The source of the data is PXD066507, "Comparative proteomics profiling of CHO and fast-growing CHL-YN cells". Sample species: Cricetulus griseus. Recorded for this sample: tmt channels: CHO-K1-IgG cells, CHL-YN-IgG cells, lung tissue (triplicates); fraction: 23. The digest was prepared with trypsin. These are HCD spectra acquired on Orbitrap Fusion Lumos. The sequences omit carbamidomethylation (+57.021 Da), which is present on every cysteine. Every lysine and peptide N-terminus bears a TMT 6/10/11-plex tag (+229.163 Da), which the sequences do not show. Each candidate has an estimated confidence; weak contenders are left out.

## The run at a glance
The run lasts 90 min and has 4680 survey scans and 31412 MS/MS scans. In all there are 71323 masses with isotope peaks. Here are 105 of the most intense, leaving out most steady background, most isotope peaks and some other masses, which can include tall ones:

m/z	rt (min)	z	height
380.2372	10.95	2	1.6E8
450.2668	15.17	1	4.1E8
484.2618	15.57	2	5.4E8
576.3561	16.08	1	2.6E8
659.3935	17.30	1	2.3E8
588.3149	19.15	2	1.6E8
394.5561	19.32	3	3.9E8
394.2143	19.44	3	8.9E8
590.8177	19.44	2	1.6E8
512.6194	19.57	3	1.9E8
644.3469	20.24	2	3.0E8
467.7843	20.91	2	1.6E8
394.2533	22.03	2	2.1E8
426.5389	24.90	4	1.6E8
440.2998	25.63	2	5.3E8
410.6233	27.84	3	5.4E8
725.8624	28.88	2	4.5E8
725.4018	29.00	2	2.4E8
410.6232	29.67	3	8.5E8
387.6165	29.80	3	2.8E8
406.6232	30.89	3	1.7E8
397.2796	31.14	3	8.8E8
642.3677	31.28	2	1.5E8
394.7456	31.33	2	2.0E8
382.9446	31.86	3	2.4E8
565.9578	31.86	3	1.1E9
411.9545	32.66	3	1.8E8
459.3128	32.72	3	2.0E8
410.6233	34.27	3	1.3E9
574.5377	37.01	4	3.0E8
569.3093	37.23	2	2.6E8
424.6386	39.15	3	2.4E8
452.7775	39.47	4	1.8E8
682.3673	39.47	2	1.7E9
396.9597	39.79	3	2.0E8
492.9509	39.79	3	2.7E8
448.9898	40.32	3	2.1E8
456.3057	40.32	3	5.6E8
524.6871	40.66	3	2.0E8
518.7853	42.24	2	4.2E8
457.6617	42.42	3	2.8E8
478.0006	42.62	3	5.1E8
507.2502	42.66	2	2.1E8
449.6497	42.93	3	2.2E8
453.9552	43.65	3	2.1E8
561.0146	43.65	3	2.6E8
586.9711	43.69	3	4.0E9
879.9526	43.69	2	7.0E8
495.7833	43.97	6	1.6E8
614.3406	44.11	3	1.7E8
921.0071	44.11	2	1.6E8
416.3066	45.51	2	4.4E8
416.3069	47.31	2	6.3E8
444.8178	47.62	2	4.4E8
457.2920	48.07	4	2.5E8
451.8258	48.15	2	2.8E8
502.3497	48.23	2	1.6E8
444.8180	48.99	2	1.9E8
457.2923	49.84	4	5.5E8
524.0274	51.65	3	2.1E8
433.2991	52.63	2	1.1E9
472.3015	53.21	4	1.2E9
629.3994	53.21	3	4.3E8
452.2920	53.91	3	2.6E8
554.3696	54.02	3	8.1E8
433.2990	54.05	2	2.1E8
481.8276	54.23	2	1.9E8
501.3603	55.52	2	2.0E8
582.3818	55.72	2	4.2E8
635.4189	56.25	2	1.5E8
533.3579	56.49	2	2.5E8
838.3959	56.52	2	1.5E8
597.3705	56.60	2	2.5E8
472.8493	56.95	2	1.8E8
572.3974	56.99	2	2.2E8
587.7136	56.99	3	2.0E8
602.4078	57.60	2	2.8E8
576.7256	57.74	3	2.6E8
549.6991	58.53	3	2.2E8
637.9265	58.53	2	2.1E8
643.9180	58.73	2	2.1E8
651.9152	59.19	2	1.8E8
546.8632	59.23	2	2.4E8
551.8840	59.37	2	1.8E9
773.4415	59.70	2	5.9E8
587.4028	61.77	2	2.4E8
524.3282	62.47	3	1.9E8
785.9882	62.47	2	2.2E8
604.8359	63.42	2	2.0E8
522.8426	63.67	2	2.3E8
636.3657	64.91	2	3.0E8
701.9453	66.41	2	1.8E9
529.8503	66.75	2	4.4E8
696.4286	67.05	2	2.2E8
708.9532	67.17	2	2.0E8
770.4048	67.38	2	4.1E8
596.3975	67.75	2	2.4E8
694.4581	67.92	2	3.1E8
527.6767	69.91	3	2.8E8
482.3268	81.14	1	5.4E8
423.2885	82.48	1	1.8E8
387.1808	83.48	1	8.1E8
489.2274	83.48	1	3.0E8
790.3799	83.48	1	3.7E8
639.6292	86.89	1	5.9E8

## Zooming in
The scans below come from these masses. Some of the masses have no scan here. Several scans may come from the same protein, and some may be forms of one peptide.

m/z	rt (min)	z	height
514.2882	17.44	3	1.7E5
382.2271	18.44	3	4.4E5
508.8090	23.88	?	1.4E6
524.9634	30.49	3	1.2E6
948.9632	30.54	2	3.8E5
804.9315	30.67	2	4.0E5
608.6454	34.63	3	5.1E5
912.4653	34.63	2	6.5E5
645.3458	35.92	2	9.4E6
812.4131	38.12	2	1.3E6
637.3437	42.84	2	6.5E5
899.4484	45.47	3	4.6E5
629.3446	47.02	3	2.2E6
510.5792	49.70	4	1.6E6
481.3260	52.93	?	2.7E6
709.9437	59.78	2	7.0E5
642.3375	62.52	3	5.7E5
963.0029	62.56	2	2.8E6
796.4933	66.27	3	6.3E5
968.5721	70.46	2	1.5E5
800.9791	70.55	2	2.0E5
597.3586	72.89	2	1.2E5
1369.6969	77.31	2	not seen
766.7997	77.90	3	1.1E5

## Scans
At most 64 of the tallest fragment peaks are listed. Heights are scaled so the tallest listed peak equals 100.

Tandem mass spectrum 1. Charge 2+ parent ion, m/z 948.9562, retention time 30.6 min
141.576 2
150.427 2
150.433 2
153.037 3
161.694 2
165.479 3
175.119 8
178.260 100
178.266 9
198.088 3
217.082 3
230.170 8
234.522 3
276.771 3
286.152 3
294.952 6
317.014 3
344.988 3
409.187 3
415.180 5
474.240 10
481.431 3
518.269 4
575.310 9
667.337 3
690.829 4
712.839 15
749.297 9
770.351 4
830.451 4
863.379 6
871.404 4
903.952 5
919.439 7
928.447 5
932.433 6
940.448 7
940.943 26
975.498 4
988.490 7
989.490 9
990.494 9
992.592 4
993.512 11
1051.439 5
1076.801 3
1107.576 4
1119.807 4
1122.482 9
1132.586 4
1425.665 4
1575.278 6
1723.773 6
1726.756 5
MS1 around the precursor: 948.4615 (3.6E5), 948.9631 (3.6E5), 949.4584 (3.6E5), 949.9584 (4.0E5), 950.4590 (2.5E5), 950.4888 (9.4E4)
What each peak is: none made
Ranking: none found

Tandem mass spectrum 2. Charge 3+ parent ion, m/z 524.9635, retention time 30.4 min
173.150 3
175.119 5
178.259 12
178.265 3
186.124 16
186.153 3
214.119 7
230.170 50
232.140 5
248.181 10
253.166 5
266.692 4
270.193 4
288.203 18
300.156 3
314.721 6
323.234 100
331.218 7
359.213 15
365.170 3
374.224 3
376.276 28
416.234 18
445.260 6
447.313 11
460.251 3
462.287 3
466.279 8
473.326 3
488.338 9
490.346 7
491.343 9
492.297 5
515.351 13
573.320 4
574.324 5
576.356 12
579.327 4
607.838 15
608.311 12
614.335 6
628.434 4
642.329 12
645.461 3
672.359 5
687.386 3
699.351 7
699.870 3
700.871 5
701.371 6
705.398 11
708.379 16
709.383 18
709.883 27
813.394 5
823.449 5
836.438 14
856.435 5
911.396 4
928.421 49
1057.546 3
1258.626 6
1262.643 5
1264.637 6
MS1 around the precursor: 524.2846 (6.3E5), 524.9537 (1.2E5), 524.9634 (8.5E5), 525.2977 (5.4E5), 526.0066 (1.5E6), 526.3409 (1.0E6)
What each peak is: 230.17 whole tag; 266.69 y2^2; 270.19 internal IR; 314.72 y3-NH3^2; 323.23 y3^2; 331.22 a1; 359.21 b1; 376.28 y1; 416.23 b2; 466.28 y6^2; 515.35 y2-NH3; 579.33 y8^2; 607.84 y9^2; 614.34 a4; 628.43 y3-NH3; 642.33 b4; 645.46 y3; 699.35 b5; 813.39 b6; 911.40 b7-NH3; 928.42 b7
Ranking: {"EGPEGNDIRK": "very strong"}
From: AMP deaminase (Ampd3, A0A9J7FQJ1)

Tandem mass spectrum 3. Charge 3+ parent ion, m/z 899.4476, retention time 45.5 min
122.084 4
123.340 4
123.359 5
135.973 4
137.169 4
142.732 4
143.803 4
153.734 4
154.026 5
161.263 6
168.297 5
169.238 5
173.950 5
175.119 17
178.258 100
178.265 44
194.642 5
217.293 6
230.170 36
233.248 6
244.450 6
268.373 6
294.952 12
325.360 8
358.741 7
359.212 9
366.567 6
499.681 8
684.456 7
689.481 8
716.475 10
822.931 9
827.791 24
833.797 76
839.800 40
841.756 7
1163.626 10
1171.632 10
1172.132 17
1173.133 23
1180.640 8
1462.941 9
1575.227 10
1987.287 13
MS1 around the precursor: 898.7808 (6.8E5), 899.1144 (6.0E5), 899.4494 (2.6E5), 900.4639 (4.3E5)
What each peak is: none made
Ranking: none found

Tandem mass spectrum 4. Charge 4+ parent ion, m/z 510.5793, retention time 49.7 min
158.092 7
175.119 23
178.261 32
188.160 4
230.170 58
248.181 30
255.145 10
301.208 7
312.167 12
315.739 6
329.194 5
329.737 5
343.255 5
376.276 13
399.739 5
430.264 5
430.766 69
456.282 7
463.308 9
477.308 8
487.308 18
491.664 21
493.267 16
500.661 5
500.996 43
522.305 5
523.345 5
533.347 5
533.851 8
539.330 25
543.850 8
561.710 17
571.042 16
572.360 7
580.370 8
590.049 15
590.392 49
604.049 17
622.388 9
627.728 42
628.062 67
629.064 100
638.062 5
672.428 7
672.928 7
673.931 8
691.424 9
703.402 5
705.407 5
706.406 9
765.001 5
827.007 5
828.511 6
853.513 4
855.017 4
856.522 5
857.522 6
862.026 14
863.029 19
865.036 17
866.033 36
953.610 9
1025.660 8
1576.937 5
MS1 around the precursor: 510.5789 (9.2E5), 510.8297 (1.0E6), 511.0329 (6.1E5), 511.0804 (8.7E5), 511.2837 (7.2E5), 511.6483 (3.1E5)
What each peak is: 158.09 y1-NH3; 175.12 y1; 230.17 whole tag; 255.15 y2-NH3; 301.21 b1; 312.17 y3-NH3; 329.19 y3; 329.74 b2^2; 430.77 b4^2; 477.31 y7^2; 487.31 b5^2; 501.00 b8^3; 522.31 y5-NH3; 533.35 b9^3; 533.85 y8^2; 539.33 y5; 543.85 b6^2; 571.04 b10^3; 572.36 b7^2; 580.37 y12^3; 590.05 b11^3; 590.39 y9^2; 691.42 y11^2; 953.61 y7
Ranking: {"AKSDLLGKPLGPR": "very strong"}
From: Ribonucleoprotein PTB-binding 1 (Raver1, A0A3L7HSR6)

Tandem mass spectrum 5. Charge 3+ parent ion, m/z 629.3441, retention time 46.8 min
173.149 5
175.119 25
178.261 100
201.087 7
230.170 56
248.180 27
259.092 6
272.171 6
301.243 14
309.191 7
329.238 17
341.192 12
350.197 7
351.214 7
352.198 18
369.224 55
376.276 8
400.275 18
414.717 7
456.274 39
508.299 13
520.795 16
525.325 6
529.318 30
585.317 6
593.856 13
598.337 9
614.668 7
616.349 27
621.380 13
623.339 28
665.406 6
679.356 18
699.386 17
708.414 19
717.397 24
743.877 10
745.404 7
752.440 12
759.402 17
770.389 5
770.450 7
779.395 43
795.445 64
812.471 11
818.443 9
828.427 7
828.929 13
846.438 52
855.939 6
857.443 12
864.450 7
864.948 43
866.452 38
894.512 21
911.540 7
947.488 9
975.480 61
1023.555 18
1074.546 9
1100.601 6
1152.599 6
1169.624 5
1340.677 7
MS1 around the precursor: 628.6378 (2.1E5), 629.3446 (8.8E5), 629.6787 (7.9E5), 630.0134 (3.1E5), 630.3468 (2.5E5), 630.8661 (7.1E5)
What each peak is: 175.12 y1; 201.09 internal AE; 230.17 whole tag; 259.09 internal EE; 272.17 y2; 301.24 a1; 329.24 b1; 351.21 y3-H2O; 352.20 y3-NH3; 369.22 y3; 400.28 b2; 456.27 y8^2; 508.30 y4-NH3; 520.80 y9^2; 525.33 y4; 529.32 b3; 585.32 y10^2; 598.34 b4-H2O; 616.35 b4; 621.38 y5-NH3; 623.34 prec-H2O^3; 679.36 y12^2; 699.39 b5-H2O; 708.41 y6-NH3; 717.40 b5; 743.88 y13^2; 759.40 b12^2; 770.39 y14-H2O^2; 779.40 y14^2; 795.45 y7-NH3; 812.47 y7; 818.44 a6; 828.43 b6-H2O; 846.44 b6; 894.51 y8-NH3; 911.54 y8; 947.49 a7; 975.48 b7; 1023.56 y9-NH3; 1074.55 b8; 1152.60 y10-NH3; 1169.62 y10; 1340.68 y12-NH3
Ranking: {"VAESTEEVSSLRPPR": "very strong"}
From: Vacuolar protein sorting-associated protein 13C isoform X1 (Vps13c, A0A9J7JJX5)

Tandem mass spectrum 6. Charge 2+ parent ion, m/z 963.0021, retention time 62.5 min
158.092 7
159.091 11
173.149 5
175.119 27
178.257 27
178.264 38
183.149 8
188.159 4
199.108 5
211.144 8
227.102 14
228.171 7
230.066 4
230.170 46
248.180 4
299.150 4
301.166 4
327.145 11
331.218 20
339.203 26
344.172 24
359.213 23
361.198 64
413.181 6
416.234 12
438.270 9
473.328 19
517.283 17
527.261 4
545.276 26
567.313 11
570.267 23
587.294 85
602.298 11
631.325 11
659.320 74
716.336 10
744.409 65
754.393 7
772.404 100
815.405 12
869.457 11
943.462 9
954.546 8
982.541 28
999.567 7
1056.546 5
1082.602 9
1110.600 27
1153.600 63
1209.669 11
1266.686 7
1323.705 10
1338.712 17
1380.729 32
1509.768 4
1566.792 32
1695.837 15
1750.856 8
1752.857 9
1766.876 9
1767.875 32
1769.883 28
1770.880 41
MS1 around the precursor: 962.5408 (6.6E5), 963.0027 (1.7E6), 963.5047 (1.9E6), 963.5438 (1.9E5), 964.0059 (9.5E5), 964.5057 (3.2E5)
What each peak is: 158.09 y1-NH3; 159.09 Imm-W; 175.12 y1; 183.15 internal LP-CO; 199.11 internal EP-CO; 211.14 internal LP; 227.10 internal EP; 230.17 whole tag; 331.22 a1; 339.20 internal PLQ; 344.17 y2-NH3; 359.21 b1; 361.20 y2; 413.18 internal PEW; 416.23 b2; 438.27 internal PLQV; 517.28 a3; 527.26 b3-H2O; 545.28 b3; 567.31 internal PLQVE; 570.27 y4-NH3; 587.29 y4; 602.30 b4; 631.33 a5; 659.32 b5; 716.34 y5; 744.41 a6; 754.39 b6-H2O; 772.40 b6; 815.41 y6; 869.46 b7; 943.46 y7; 954.55 a8; 982.54 b8; 1056.55 y8; 1082.60 a9; 1110.60 b9; 1153.60 y9; 1209.67 b10; 1266.69 y10; 1323.71 y11; 1338.71 b11; 1380.73 y12; 1509.77 y13; 1566.79 y14
Ranking: {"EGEGGLPLQVEPEWR": "very strong"}
From: RNA helicase (Mov10, A0A8C2LZL3)

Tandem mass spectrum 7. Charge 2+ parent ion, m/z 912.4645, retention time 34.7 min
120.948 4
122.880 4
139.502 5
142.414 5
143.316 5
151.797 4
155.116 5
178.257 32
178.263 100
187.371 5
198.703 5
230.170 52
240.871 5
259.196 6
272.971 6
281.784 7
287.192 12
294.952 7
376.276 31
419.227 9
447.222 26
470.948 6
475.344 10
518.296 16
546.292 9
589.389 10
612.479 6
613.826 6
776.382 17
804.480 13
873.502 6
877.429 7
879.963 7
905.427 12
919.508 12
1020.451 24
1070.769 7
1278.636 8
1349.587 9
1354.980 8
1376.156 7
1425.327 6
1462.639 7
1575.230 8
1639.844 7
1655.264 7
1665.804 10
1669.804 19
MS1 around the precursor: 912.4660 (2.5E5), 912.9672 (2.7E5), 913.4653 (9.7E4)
What each peak is: 230.17 whole tag; 259.20 a1; 287.19 b1; 376.28 y1; 419.23 a2; 447.22 b2; 475.34 y2; 518.30 a3; 546.29 b3; 589.39 y3; 776.38 b5; 804.48 y5; 877.43 a6; 905.43 b6; 919.51 y6; 1020.45 b7; 1278.64 y9; 1349.59 b10
Ranking: {"GCVTEEDNTNVK": "very strong"}
From: Ral GTPase activating protein, alpha subunit 2 (catalytic) (Ralgapa2, A0A8C2N4S5)

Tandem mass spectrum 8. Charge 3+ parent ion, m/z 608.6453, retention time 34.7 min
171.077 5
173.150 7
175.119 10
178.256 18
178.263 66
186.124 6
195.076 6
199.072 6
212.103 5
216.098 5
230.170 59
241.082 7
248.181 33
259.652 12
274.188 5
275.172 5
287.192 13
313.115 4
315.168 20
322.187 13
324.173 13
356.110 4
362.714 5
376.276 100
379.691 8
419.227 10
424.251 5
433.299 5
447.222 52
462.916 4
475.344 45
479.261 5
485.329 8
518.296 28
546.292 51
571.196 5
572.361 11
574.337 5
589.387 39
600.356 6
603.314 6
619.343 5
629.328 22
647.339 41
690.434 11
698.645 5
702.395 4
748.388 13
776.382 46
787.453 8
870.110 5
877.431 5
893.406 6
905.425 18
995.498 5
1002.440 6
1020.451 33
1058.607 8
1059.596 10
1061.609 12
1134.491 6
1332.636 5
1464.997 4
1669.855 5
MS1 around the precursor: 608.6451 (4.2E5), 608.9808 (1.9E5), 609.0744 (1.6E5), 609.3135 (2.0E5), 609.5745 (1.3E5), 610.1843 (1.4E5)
The same neutral mass as scan 7, in a different charge state and at about the same time. Shared peaks include scan 7's b2, b3, b5, b6, b7, y1, y2 and y3.
What each peak is: 216.10 internal NT; 230.17 whole tag; 287.19 b1; 315.17 internal TNV; 376.28 y1; 419.23 a2; 447.22 b2; 475.34 y2; 518.30 a3; 546.29 b3; 572.36 y3-NH3; 589.39 y3; 619.34 a4; 629.33 b4-H2O; 647.34 b4; 690.43 y4; 748.39 a5; 776.38 b5; 787.45 y5-NH3; 877.43 a6; 905.43 b6; 1002.44 b7-H2O; 1020.45 b7; 1134.49 b8
Ranking: {"GCVTEEDNTNVK": "very strong"}
From: Ral GTPase activating protein, alpha subunit 2 (catalytic) (Ralgapa2, A0A8C2N4S5)

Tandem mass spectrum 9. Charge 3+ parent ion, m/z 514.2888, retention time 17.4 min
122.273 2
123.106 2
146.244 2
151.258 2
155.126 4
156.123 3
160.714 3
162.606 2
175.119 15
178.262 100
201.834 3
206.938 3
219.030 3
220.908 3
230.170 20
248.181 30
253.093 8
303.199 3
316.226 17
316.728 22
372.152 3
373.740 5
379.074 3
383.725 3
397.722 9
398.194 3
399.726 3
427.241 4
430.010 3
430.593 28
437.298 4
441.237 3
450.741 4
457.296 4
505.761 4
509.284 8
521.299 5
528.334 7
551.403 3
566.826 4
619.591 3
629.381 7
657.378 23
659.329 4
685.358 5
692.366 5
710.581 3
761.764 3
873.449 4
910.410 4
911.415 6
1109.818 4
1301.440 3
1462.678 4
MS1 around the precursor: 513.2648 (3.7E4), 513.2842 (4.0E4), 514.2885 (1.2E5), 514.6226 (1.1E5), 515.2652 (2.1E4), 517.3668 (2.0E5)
What each peak is: none made
Ranking: unknown

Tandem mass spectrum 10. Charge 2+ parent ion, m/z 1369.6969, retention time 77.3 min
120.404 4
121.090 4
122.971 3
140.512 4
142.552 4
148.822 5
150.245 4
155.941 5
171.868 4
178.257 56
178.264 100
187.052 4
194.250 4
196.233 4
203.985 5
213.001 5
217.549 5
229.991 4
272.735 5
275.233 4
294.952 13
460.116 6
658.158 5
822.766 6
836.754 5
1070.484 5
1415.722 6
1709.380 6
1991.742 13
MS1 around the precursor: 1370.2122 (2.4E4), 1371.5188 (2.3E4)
What each peak is: none made
Ranking: unknown

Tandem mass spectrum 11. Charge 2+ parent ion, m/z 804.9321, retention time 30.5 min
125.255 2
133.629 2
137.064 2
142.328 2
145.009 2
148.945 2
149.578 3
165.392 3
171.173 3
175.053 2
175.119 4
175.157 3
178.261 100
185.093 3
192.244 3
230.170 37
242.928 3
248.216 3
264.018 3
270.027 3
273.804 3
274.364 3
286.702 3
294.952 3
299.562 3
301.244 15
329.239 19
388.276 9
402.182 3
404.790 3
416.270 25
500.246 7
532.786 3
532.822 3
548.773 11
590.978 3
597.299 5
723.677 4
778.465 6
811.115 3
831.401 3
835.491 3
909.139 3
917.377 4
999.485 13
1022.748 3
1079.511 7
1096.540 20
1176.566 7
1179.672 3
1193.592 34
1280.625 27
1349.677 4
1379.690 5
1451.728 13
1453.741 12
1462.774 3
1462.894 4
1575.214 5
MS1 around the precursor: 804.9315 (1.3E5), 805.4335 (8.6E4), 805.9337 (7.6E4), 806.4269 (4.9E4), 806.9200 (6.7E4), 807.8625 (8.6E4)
What each peak is: 175.12 y1; 185.09 internal SP; 230.17 whole tag; 301.24 a1; 329.24 b1; 388.28 a2; 416.27 b2; 500.25 y10^2; 548.77 y11^2; 597.30 y12^2; 778.47 b6; 831.40 y8; 835.49 b7; 999.49 y10; 1079.51 y11-NH3; 1096.54 y11; 1176.57 y12-NH3; 1193.59 y12; 1280.63 y13
Ranking: {"VSPPPAGPQGTSER": "very strong"}
From: Protein mono-ADP-ribosyltransferase PARP12 (Parp12, A0A8C2LU62)

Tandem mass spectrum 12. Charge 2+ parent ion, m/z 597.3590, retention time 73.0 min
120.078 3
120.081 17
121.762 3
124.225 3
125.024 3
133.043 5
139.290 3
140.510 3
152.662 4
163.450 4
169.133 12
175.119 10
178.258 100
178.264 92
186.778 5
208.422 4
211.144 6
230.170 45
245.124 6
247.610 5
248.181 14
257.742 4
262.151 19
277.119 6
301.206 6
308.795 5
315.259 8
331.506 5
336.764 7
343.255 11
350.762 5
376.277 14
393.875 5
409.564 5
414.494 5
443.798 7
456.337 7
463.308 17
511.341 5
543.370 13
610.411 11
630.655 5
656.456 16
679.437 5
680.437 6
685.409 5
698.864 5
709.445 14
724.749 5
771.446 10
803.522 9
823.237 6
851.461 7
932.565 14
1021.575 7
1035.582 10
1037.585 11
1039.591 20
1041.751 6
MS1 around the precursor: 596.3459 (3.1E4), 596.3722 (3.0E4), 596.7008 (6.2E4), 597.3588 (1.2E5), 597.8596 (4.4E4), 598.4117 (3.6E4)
What each peak is: 120.08 Imm-F; 175.12 y1; 230.17 whole tag; 245.12 y2-NH3; 262.15 y2; 315.26 a1; 343.26 b1; 456.34 b2; 543.37 b3; 656.46 b4; 803.52 b5; 851.46 y7; 932.57 b6
Ranking: {"LLSIFESR": "very strong"}
From: Erythroid differentiation regulatory factor 1 (A0A8C2M257)

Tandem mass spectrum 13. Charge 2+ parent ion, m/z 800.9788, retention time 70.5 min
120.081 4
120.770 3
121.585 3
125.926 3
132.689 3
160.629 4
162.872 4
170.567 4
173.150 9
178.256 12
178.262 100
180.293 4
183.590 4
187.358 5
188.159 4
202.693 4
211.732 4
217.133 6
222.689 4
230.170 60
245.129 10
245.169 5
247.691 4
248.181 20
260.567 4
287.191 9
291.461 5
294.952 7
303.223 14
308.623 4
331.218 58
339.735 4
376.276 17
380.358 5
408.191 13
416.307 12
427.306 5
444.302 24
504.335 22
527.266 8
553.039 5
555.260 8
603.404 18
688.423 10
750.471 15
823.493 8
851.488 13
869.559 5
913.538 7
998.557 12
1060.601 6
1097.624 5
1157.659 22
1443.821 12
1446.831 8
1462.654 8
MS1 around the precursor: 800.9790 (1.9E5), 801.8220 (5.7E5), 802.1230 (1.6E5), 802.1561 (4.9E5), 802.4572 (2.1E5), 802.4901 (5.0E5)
What each peak is: 120.08 Imm-F; 230.17 whole tag; 303.22 a1; 331.22 b1; 376.28 y1; 408.19 internal PFY; 416.31 a2; 444.30 b2; 504.34 y2; 555.26 internal PFYF; 603.40 y3; 688.42 b4; 750.47 y4; 823.49 a5; 851.49 b5; 913.54 y5; 998.56 b6; 1060.60 y6; 1097.62 b7; 1157.66 y7
Ranking: {"TLPFYFVQK": "very strong"}
From: Protein mono-ADP-ribosyltransferase PARP12 (Parp12, A0A8C2LU62)

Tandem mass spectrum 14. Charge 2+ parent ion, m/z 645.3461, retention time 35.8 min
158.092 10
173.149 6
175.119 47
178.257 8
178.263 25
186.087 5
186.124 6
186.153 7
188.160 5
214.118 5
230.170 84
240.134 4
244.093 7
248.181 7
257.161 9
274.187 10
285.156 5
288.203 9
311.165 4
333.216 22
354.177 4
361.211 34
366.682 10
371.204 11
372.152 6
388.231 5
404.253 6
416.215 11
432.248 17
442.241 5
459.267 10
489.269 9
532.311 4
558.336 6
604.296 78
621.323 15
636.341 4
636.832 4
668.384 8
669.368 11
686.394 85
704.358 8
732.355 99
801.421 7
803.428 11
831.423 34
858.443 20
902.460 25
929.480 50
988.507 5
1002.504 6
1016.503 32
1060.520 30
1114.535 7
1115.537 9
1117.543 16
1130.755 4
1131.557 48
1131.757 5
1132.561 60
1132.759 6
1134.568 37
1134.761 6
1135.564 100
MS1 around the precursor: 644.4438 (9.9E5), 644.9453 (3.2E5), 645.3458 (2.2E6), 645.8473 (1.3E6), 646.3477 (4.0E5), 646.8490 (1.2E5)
What each peak is: 158.09 y1-NH3; 175.12 y1; 186.09 internal AN; 186.12 internal NV-CO; 214.12 internal NV; 230.17 whole tag; 244.09 internal DQ; 257.16 y2-NH3; 274.19 y2; 285.16 internal VAN; 333.22 a1; 361.21 b1; 371.20 y3-NH3; 372.15 internal AGDQ; 388.23 y3; 404.25 a2; 432.25 b2; 442.24 y4-NH3; 459.27 y4; 489.27 b3; 558.34 y5; 604.30 b4; 636.34 prec-H2O^2; 636.83 prec-NH3^2; 669.37 y6-NH3; 686.39 y6; 704.36 a5; 732.36 b5; 801.42 y7; 803.43 a6; 831.42 b6; 858.44 y8; 902.46 b7; 929.48 y9; 988.51 a8; 1016.50 b8
Ranking: {"MAGDQVANVR": "very strong"}
From: Protein phosphatase 2, regulatory subunit A, beta (Ppp2r1b, A0A8C2N0K7)

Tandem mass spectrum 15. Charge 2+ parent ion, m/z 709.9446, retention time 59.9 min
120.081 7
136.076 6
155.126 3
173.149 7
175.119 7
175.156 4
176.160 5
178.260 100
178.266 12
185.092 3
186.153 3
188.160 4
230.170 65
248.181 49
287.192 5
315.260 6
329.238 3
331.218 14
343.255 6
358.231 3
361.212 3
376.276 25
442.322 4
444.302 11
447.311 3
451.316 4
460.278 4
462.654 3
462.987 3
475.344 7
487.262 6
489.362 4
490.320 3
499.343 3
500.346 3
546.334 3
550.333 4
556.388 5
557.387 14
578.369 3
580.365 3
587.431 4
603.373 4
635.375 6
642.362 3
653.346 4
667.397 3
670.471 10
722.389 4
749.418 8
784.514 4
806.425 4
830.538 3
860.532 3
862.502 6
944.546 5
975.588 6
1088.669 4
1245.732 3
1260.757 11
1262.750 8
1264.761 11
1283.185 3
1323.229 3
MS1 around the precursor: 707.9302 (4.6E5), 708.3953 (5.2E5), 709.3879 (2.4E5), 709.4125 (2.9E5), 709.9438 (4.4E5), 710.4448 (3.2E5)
What each peak is: 230.17 whole tag; 331.22 b1; 376.28 y1; 444.30 b2; 475.34 y2; 557.39 b3; 635.38 y3; 670.47 b4; 749.42 y4; 784.51 b5; 862.50 y5; 944.55 b6; 975.59 y6; 1088.67 y7
Ranking: {"TLLLNCVK": "very strong"}
From: Erythroid differentiation regulatory factor 1 (A0A8C2M257)

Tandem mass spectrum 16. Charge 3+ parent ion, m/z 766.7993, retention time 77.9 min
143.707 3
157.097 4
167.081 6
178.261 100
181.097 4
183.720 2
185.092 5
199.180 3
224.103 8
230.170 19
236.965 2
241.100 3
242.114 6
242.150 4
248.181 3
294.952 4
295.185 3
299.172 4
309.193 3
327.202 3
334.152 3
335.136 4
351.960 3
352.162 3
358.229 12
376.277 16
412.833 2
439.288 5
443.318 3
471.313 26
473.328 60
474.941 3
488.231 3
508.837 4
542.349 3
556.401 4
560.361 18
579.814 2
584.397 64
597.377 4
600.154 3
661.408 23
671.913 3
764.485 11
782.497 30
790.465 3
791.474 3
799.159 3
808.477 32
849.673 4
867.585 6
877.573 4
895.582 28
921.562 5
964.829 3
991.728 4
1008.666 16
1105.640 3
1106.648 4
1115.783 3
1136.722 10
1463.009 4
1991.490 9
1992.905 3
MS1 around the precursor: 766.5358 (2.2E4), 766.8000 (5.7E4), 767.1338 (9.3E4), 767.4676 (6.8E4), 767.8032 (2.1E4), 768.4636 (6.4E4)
What each peak is: 157.10 internal PS-CO; 167.08 internal PS-H2O; 185.09 internal PS; 224.10 internal GPS-H2O; 230.17 whole tag; 242.11 internal GPS; 242.15 internal LQ; 299.17 internal LQG; 358.23 b1; 376.28 y1; 443.32 a2; 471.31 b2; 473.33 y2; 542.35 y3-H2O; 556.40 a3; 560.36 y3; 584.40 b3; 661.41 y4; 764.49 b5-H2O; 782.50 b5; 790.47 y5-H2O; 808.48 y5; 867.59 a6; 877.57 b6-H2O; 895.58 b6; 921.56 y6; 1008.67 b7; 1105.64 y8; 1106.65 y8+i; 1136.72 b8
Ranking: {"QLLPTLLQGPSIFTSPK": "very strong"}
From: RNA helicase (Mov10, A0A8C2LZL3)

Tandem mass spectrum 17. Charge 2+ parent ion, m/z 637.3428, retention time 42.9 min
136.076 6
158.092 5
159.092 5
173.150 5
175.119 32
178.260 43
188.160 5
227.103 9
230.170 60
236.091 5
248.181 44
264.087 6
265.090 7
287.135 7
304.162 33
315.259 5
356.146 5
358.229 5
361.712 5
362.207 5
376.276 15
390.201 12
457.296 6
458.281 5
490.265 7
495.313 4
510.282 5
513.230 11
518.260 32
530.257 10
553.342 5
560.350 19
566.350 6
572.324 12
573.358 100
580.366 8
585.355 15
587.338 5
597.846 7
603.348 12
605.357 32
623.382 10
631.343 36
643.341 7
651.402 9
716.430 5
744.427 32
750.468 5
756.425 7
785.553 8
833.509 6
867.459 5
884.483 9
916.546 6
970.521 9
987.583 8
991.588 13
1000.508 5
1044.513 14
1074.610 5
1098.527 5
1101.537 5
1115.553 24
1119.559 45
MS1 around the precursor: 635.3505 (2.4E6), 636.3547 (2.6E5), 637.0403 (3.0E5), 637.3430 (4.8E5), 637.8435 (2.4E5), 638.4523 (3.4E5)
What each peak is: 158.09 y1-NH3; 175.12 y1; 230.17 whole tag; 287.14 y2-NH3; 304.16 y2; 356.15 internal PEE; 362.21 a1; 390.20 b1; 490.27 a2; 513.23 y4-NH3; 518.26 b2; 530.26 y4; 603.35 a3; 631.34 b3; 643.34 y5; 716.43 a4; 744.43 b4; 756.43 y6; 867.46 y7-NH3; 884.48 y7; 970.52 b6
Ranking: {"CQILPEER": "very strong"}
From: Tubulin-specific chaperone E (Tbce, A0A8C2MZP0)

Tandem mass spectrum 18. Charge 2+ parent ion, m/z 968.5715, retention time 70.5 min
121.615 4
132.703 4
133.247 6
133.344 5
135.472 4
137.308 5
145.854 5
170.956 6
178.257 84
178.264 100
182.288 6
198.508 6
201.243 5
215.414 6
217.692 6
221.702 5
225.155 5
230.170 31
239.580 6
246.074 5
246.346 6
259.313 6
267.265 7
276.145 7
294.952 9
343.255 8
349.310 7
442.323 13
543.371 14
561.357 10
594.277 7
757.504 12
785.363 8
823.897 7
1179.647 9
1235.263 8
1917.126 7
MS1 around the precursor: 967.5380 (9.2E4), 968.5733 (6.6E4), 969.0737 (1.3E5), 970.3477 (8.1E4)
What each peak is: 230.17 whole tag; 343.26 b1; 442.32 b2; 543.37 b3; 561.36 y3; 757.50 b5; 1179.65 y8
Ranking: {"IVTLTPFCTIANK": "strong"}
From: Vacuolar protein sorting-associated protein 13C isoform X1 (Vps13c, A0A9J7JJX5)

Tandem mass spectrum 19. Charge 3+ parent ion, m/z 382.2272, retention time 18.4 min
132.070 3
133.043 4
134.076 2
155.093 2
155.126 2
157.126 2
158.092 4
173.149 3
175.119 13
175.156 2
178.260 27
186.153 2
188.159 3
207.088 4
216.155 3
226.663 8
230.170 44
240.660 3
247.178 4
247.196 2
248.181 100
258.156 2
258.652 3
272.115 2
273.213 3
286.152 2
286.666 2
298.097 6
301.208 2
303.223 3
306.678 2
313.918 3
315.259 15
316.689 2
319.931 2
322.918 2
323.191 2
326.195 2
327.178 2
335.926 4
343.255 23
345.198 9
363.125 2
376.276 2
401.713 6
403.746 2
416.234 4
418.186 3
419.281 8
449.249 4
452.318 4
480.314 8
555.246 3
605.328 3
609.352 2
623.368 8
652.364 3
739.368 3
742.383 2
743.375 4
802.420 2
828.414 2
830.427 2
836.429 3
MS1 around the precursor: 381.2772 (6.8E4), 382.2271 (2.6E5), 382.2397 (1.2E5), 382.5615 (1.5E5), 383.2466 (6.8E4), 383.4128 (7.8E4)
What each peak is: none made
Ranking: no reliable match

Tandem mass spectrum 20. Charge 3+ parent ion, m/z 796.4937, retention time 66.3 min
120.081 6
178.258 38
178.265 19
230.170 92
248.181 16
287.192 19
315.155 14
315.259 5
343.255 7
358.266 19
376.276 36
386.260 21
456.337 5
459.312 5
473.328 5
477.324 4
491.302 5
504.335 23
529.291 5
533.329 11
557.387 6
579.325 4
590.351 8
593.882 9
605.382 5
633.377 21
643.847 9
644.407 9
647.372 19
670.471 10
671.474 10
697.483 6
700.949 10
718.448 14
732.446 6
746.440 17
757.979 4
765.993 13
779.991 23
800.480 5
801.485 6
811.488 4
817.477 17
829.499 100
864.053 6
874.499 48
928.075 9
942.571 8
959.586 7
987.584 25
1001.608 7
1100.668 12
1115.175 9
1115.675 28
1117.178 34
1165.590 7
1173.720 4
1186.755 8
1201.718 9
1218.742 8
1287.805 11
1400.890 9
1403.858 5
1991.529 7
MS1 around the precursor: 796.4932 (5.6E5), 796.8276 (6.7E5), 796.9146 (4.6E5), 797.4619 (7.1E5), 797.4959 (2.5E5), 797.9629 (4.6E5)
What each peak is: 120.08 Imm-F; 230.17 whole tag; 287.19 b1; 358.27 a2; 376.28 y1; 386.26 b2; 459.31 internal TK; 504.34 y3; 533.33 b3; 590.35 b4; 593.88 y7^2; 633.38 y4; 644.41 y8^2; 647.37 b5; 700.95 y9^2; 718.45 a6; 732.45 y5; 746.44 b6; 779.99 b12^2; 811.49 y6-H2O; 817.48 b7; 829.50 y6; 874.50 b8; 928.08 y15^2; 942.57 b15^2; 959.59 a9; 987.58 b9; 1001.61 y16^2; 1100.67 b10; 1173.72 a11; 1186.76 y7; 1201.72 b11; 1287.81 y8; 1400.89 y9
Ranking: {"GVFGGVAGIITKPVEGAK": "very strong"}
From: Vacuolar protein sorting-associated protein 13C isoform X1 (Vps13c, A0A9J7JJX5)

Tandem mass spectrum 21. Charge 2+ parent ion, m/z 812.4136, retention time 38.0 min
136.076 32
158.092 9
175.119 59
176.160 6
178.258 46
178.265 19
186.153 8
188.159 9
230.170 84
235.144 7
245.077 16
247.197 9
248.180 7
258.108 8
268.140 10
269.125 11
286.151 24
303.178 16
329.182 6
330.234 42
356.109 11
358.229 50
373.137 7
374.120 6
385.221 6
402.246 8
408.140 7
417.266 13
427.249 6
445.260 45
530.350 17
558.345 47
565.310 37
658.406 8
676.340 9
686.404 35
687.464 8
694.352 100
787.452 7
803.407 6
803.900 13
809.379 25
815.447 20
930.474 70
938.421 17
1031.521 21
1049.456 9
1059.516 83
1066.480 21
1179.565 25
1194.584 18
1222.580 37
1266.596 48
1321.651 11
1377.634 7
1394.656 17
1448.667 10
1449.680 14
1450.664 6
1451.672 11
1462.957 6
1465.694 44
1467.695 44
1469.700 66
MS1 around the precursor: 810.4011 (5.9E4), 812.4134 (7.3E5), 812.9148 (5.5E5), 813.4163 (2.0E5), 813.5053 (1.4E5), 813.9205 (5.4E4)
What each peak is: 136.08 Imm-Y; 158.09 y1-NH3; 175.12 y1; 230.17 whole tag; 245.08 internal ED; 258.11 internal QE; 286.15 y2-NH3; 303.18 y2; 329.18 internal SIQ; 330.23 a1; 356.11 internal EDE-H2O; 358.23 b1; 373.14 internal QED; 374.12 internal EDE; 385.22 y3-NH3; 402.25 y3; 408.14 internal DEY; 417.27 a2; 427.25 b2-H2O; 445.26 b2; 530.35 a3; 558.35 b3; 565.31 y4; 658.41 a4; 676.34 y5-H2O; 686.40 b4; 694.35 y5; 787.45 a5; 803.41 prec-H2O^2; 803.90 prec-NH3^2; 809.38 y6; 815.45 b5; 930.47 b6; 938.42 y7; 1031.52 a7; 1049.46 y8-NH3; 1059.52 b7; 1066.48 y8; 1179.57 y9; 1194.58 a8; 1222.58 b8; 1266.60 y10; 1321.65 b9
Ranking: {"QSIQEDEYVQR": "very strong"}
From: Ral GTPase activating protein, alpha subunit 2 (catalytic) (Ralgapa2, A0A8C2N4S5)

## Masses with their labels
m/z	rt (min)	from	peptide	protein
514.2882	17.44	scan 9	no label	-
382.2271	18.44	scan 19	no label	-
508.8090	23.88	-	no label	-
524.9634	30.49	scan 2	EGPEGNDIRK	Ampd3
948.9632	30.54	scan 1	no label	-
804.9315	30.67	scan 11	VSPPPAGPQGTSER	Parp12
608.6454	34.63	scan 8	GCVTEEDNTNVK	Ralgapa2
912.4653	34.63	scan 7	GCVTEEDNTNVK	Ralgapa2
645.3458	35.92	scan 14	MAGDQVANVR	Ppp2r1b
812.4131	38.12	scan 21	QSIQEDEYVQR	Ralgapa2
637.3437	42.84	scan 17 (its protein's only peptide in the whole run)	CQILPEER	Tbce (rests on one peptide)
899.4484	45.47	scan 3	no label	-
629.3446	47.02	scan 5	VAESTEEVSSLRPPR	Vps13c
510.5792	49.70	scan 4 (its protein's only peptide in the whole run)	AKSDLLGKPLGPR	Raver1 (rests on one peptide)
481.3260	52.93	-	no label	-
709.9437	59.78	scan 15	TLLLNCVK	Erythroid differentiation regulatory factor 1 (A0A8C2M257)
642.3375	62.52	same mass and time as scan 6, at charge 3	EGEGGLPLQVEPEWR	Mov10
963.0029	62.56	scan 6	EGEGGLPLQVEPEWR	Mov10
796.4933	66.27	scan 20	GVFGGVAGIITKPVEGAK	Vps13c
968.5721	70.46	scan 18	IVTLTPFCTIANK	Vps13c
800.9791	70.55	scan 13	TLPFYFVQK	Parp12
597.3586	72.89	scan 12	LLSIFESR	Erythroid differentiation regulatory factor 1 (A0A8C2M257)
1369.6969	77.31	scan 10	no label	-
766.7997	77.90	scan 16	QLLPTLLQGPSIFTSPK	Mov10

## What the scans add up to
- Scans 5, 18 and 20: 3 peptides of Vacuolar protein sorting-associated protein 13C isoform X1 (Vps13c, A0A9J7JJX5). These scans cover residues 2818-2830, 3480-3497 and 3537-3551 of its 3706 residues.
- Scans 6 and 16: 2 peptides of RNA helicase (Mov10, A0A8C2LZL3). These scans cover residues 303-319 and 987-1001 of its 1004 residues.
- Scans 7, 8 and 21: 2 peptides of Ral GTPase activating protein, alpha subunit 2 (catalytic) (Ralgapa2, A0A8C2N4S5). These scans cover residues 494-505 and 1604-1614 of its 1910 residues.
- Scans 11 and 13: 2 peptides of Protein mono-ADP-ribosyltransferase PARP12 (Parp12, A0A8C2LU62). These scans cover residues 268-281 and 546-554 of its 727 residues.
- Scans 12 and 15: 2 peptides of Erythroid differentiation regulatory factor 1 (A0A8C2M257). These scans cover residues 485-492 and 1157-1164 of its 1241 residues.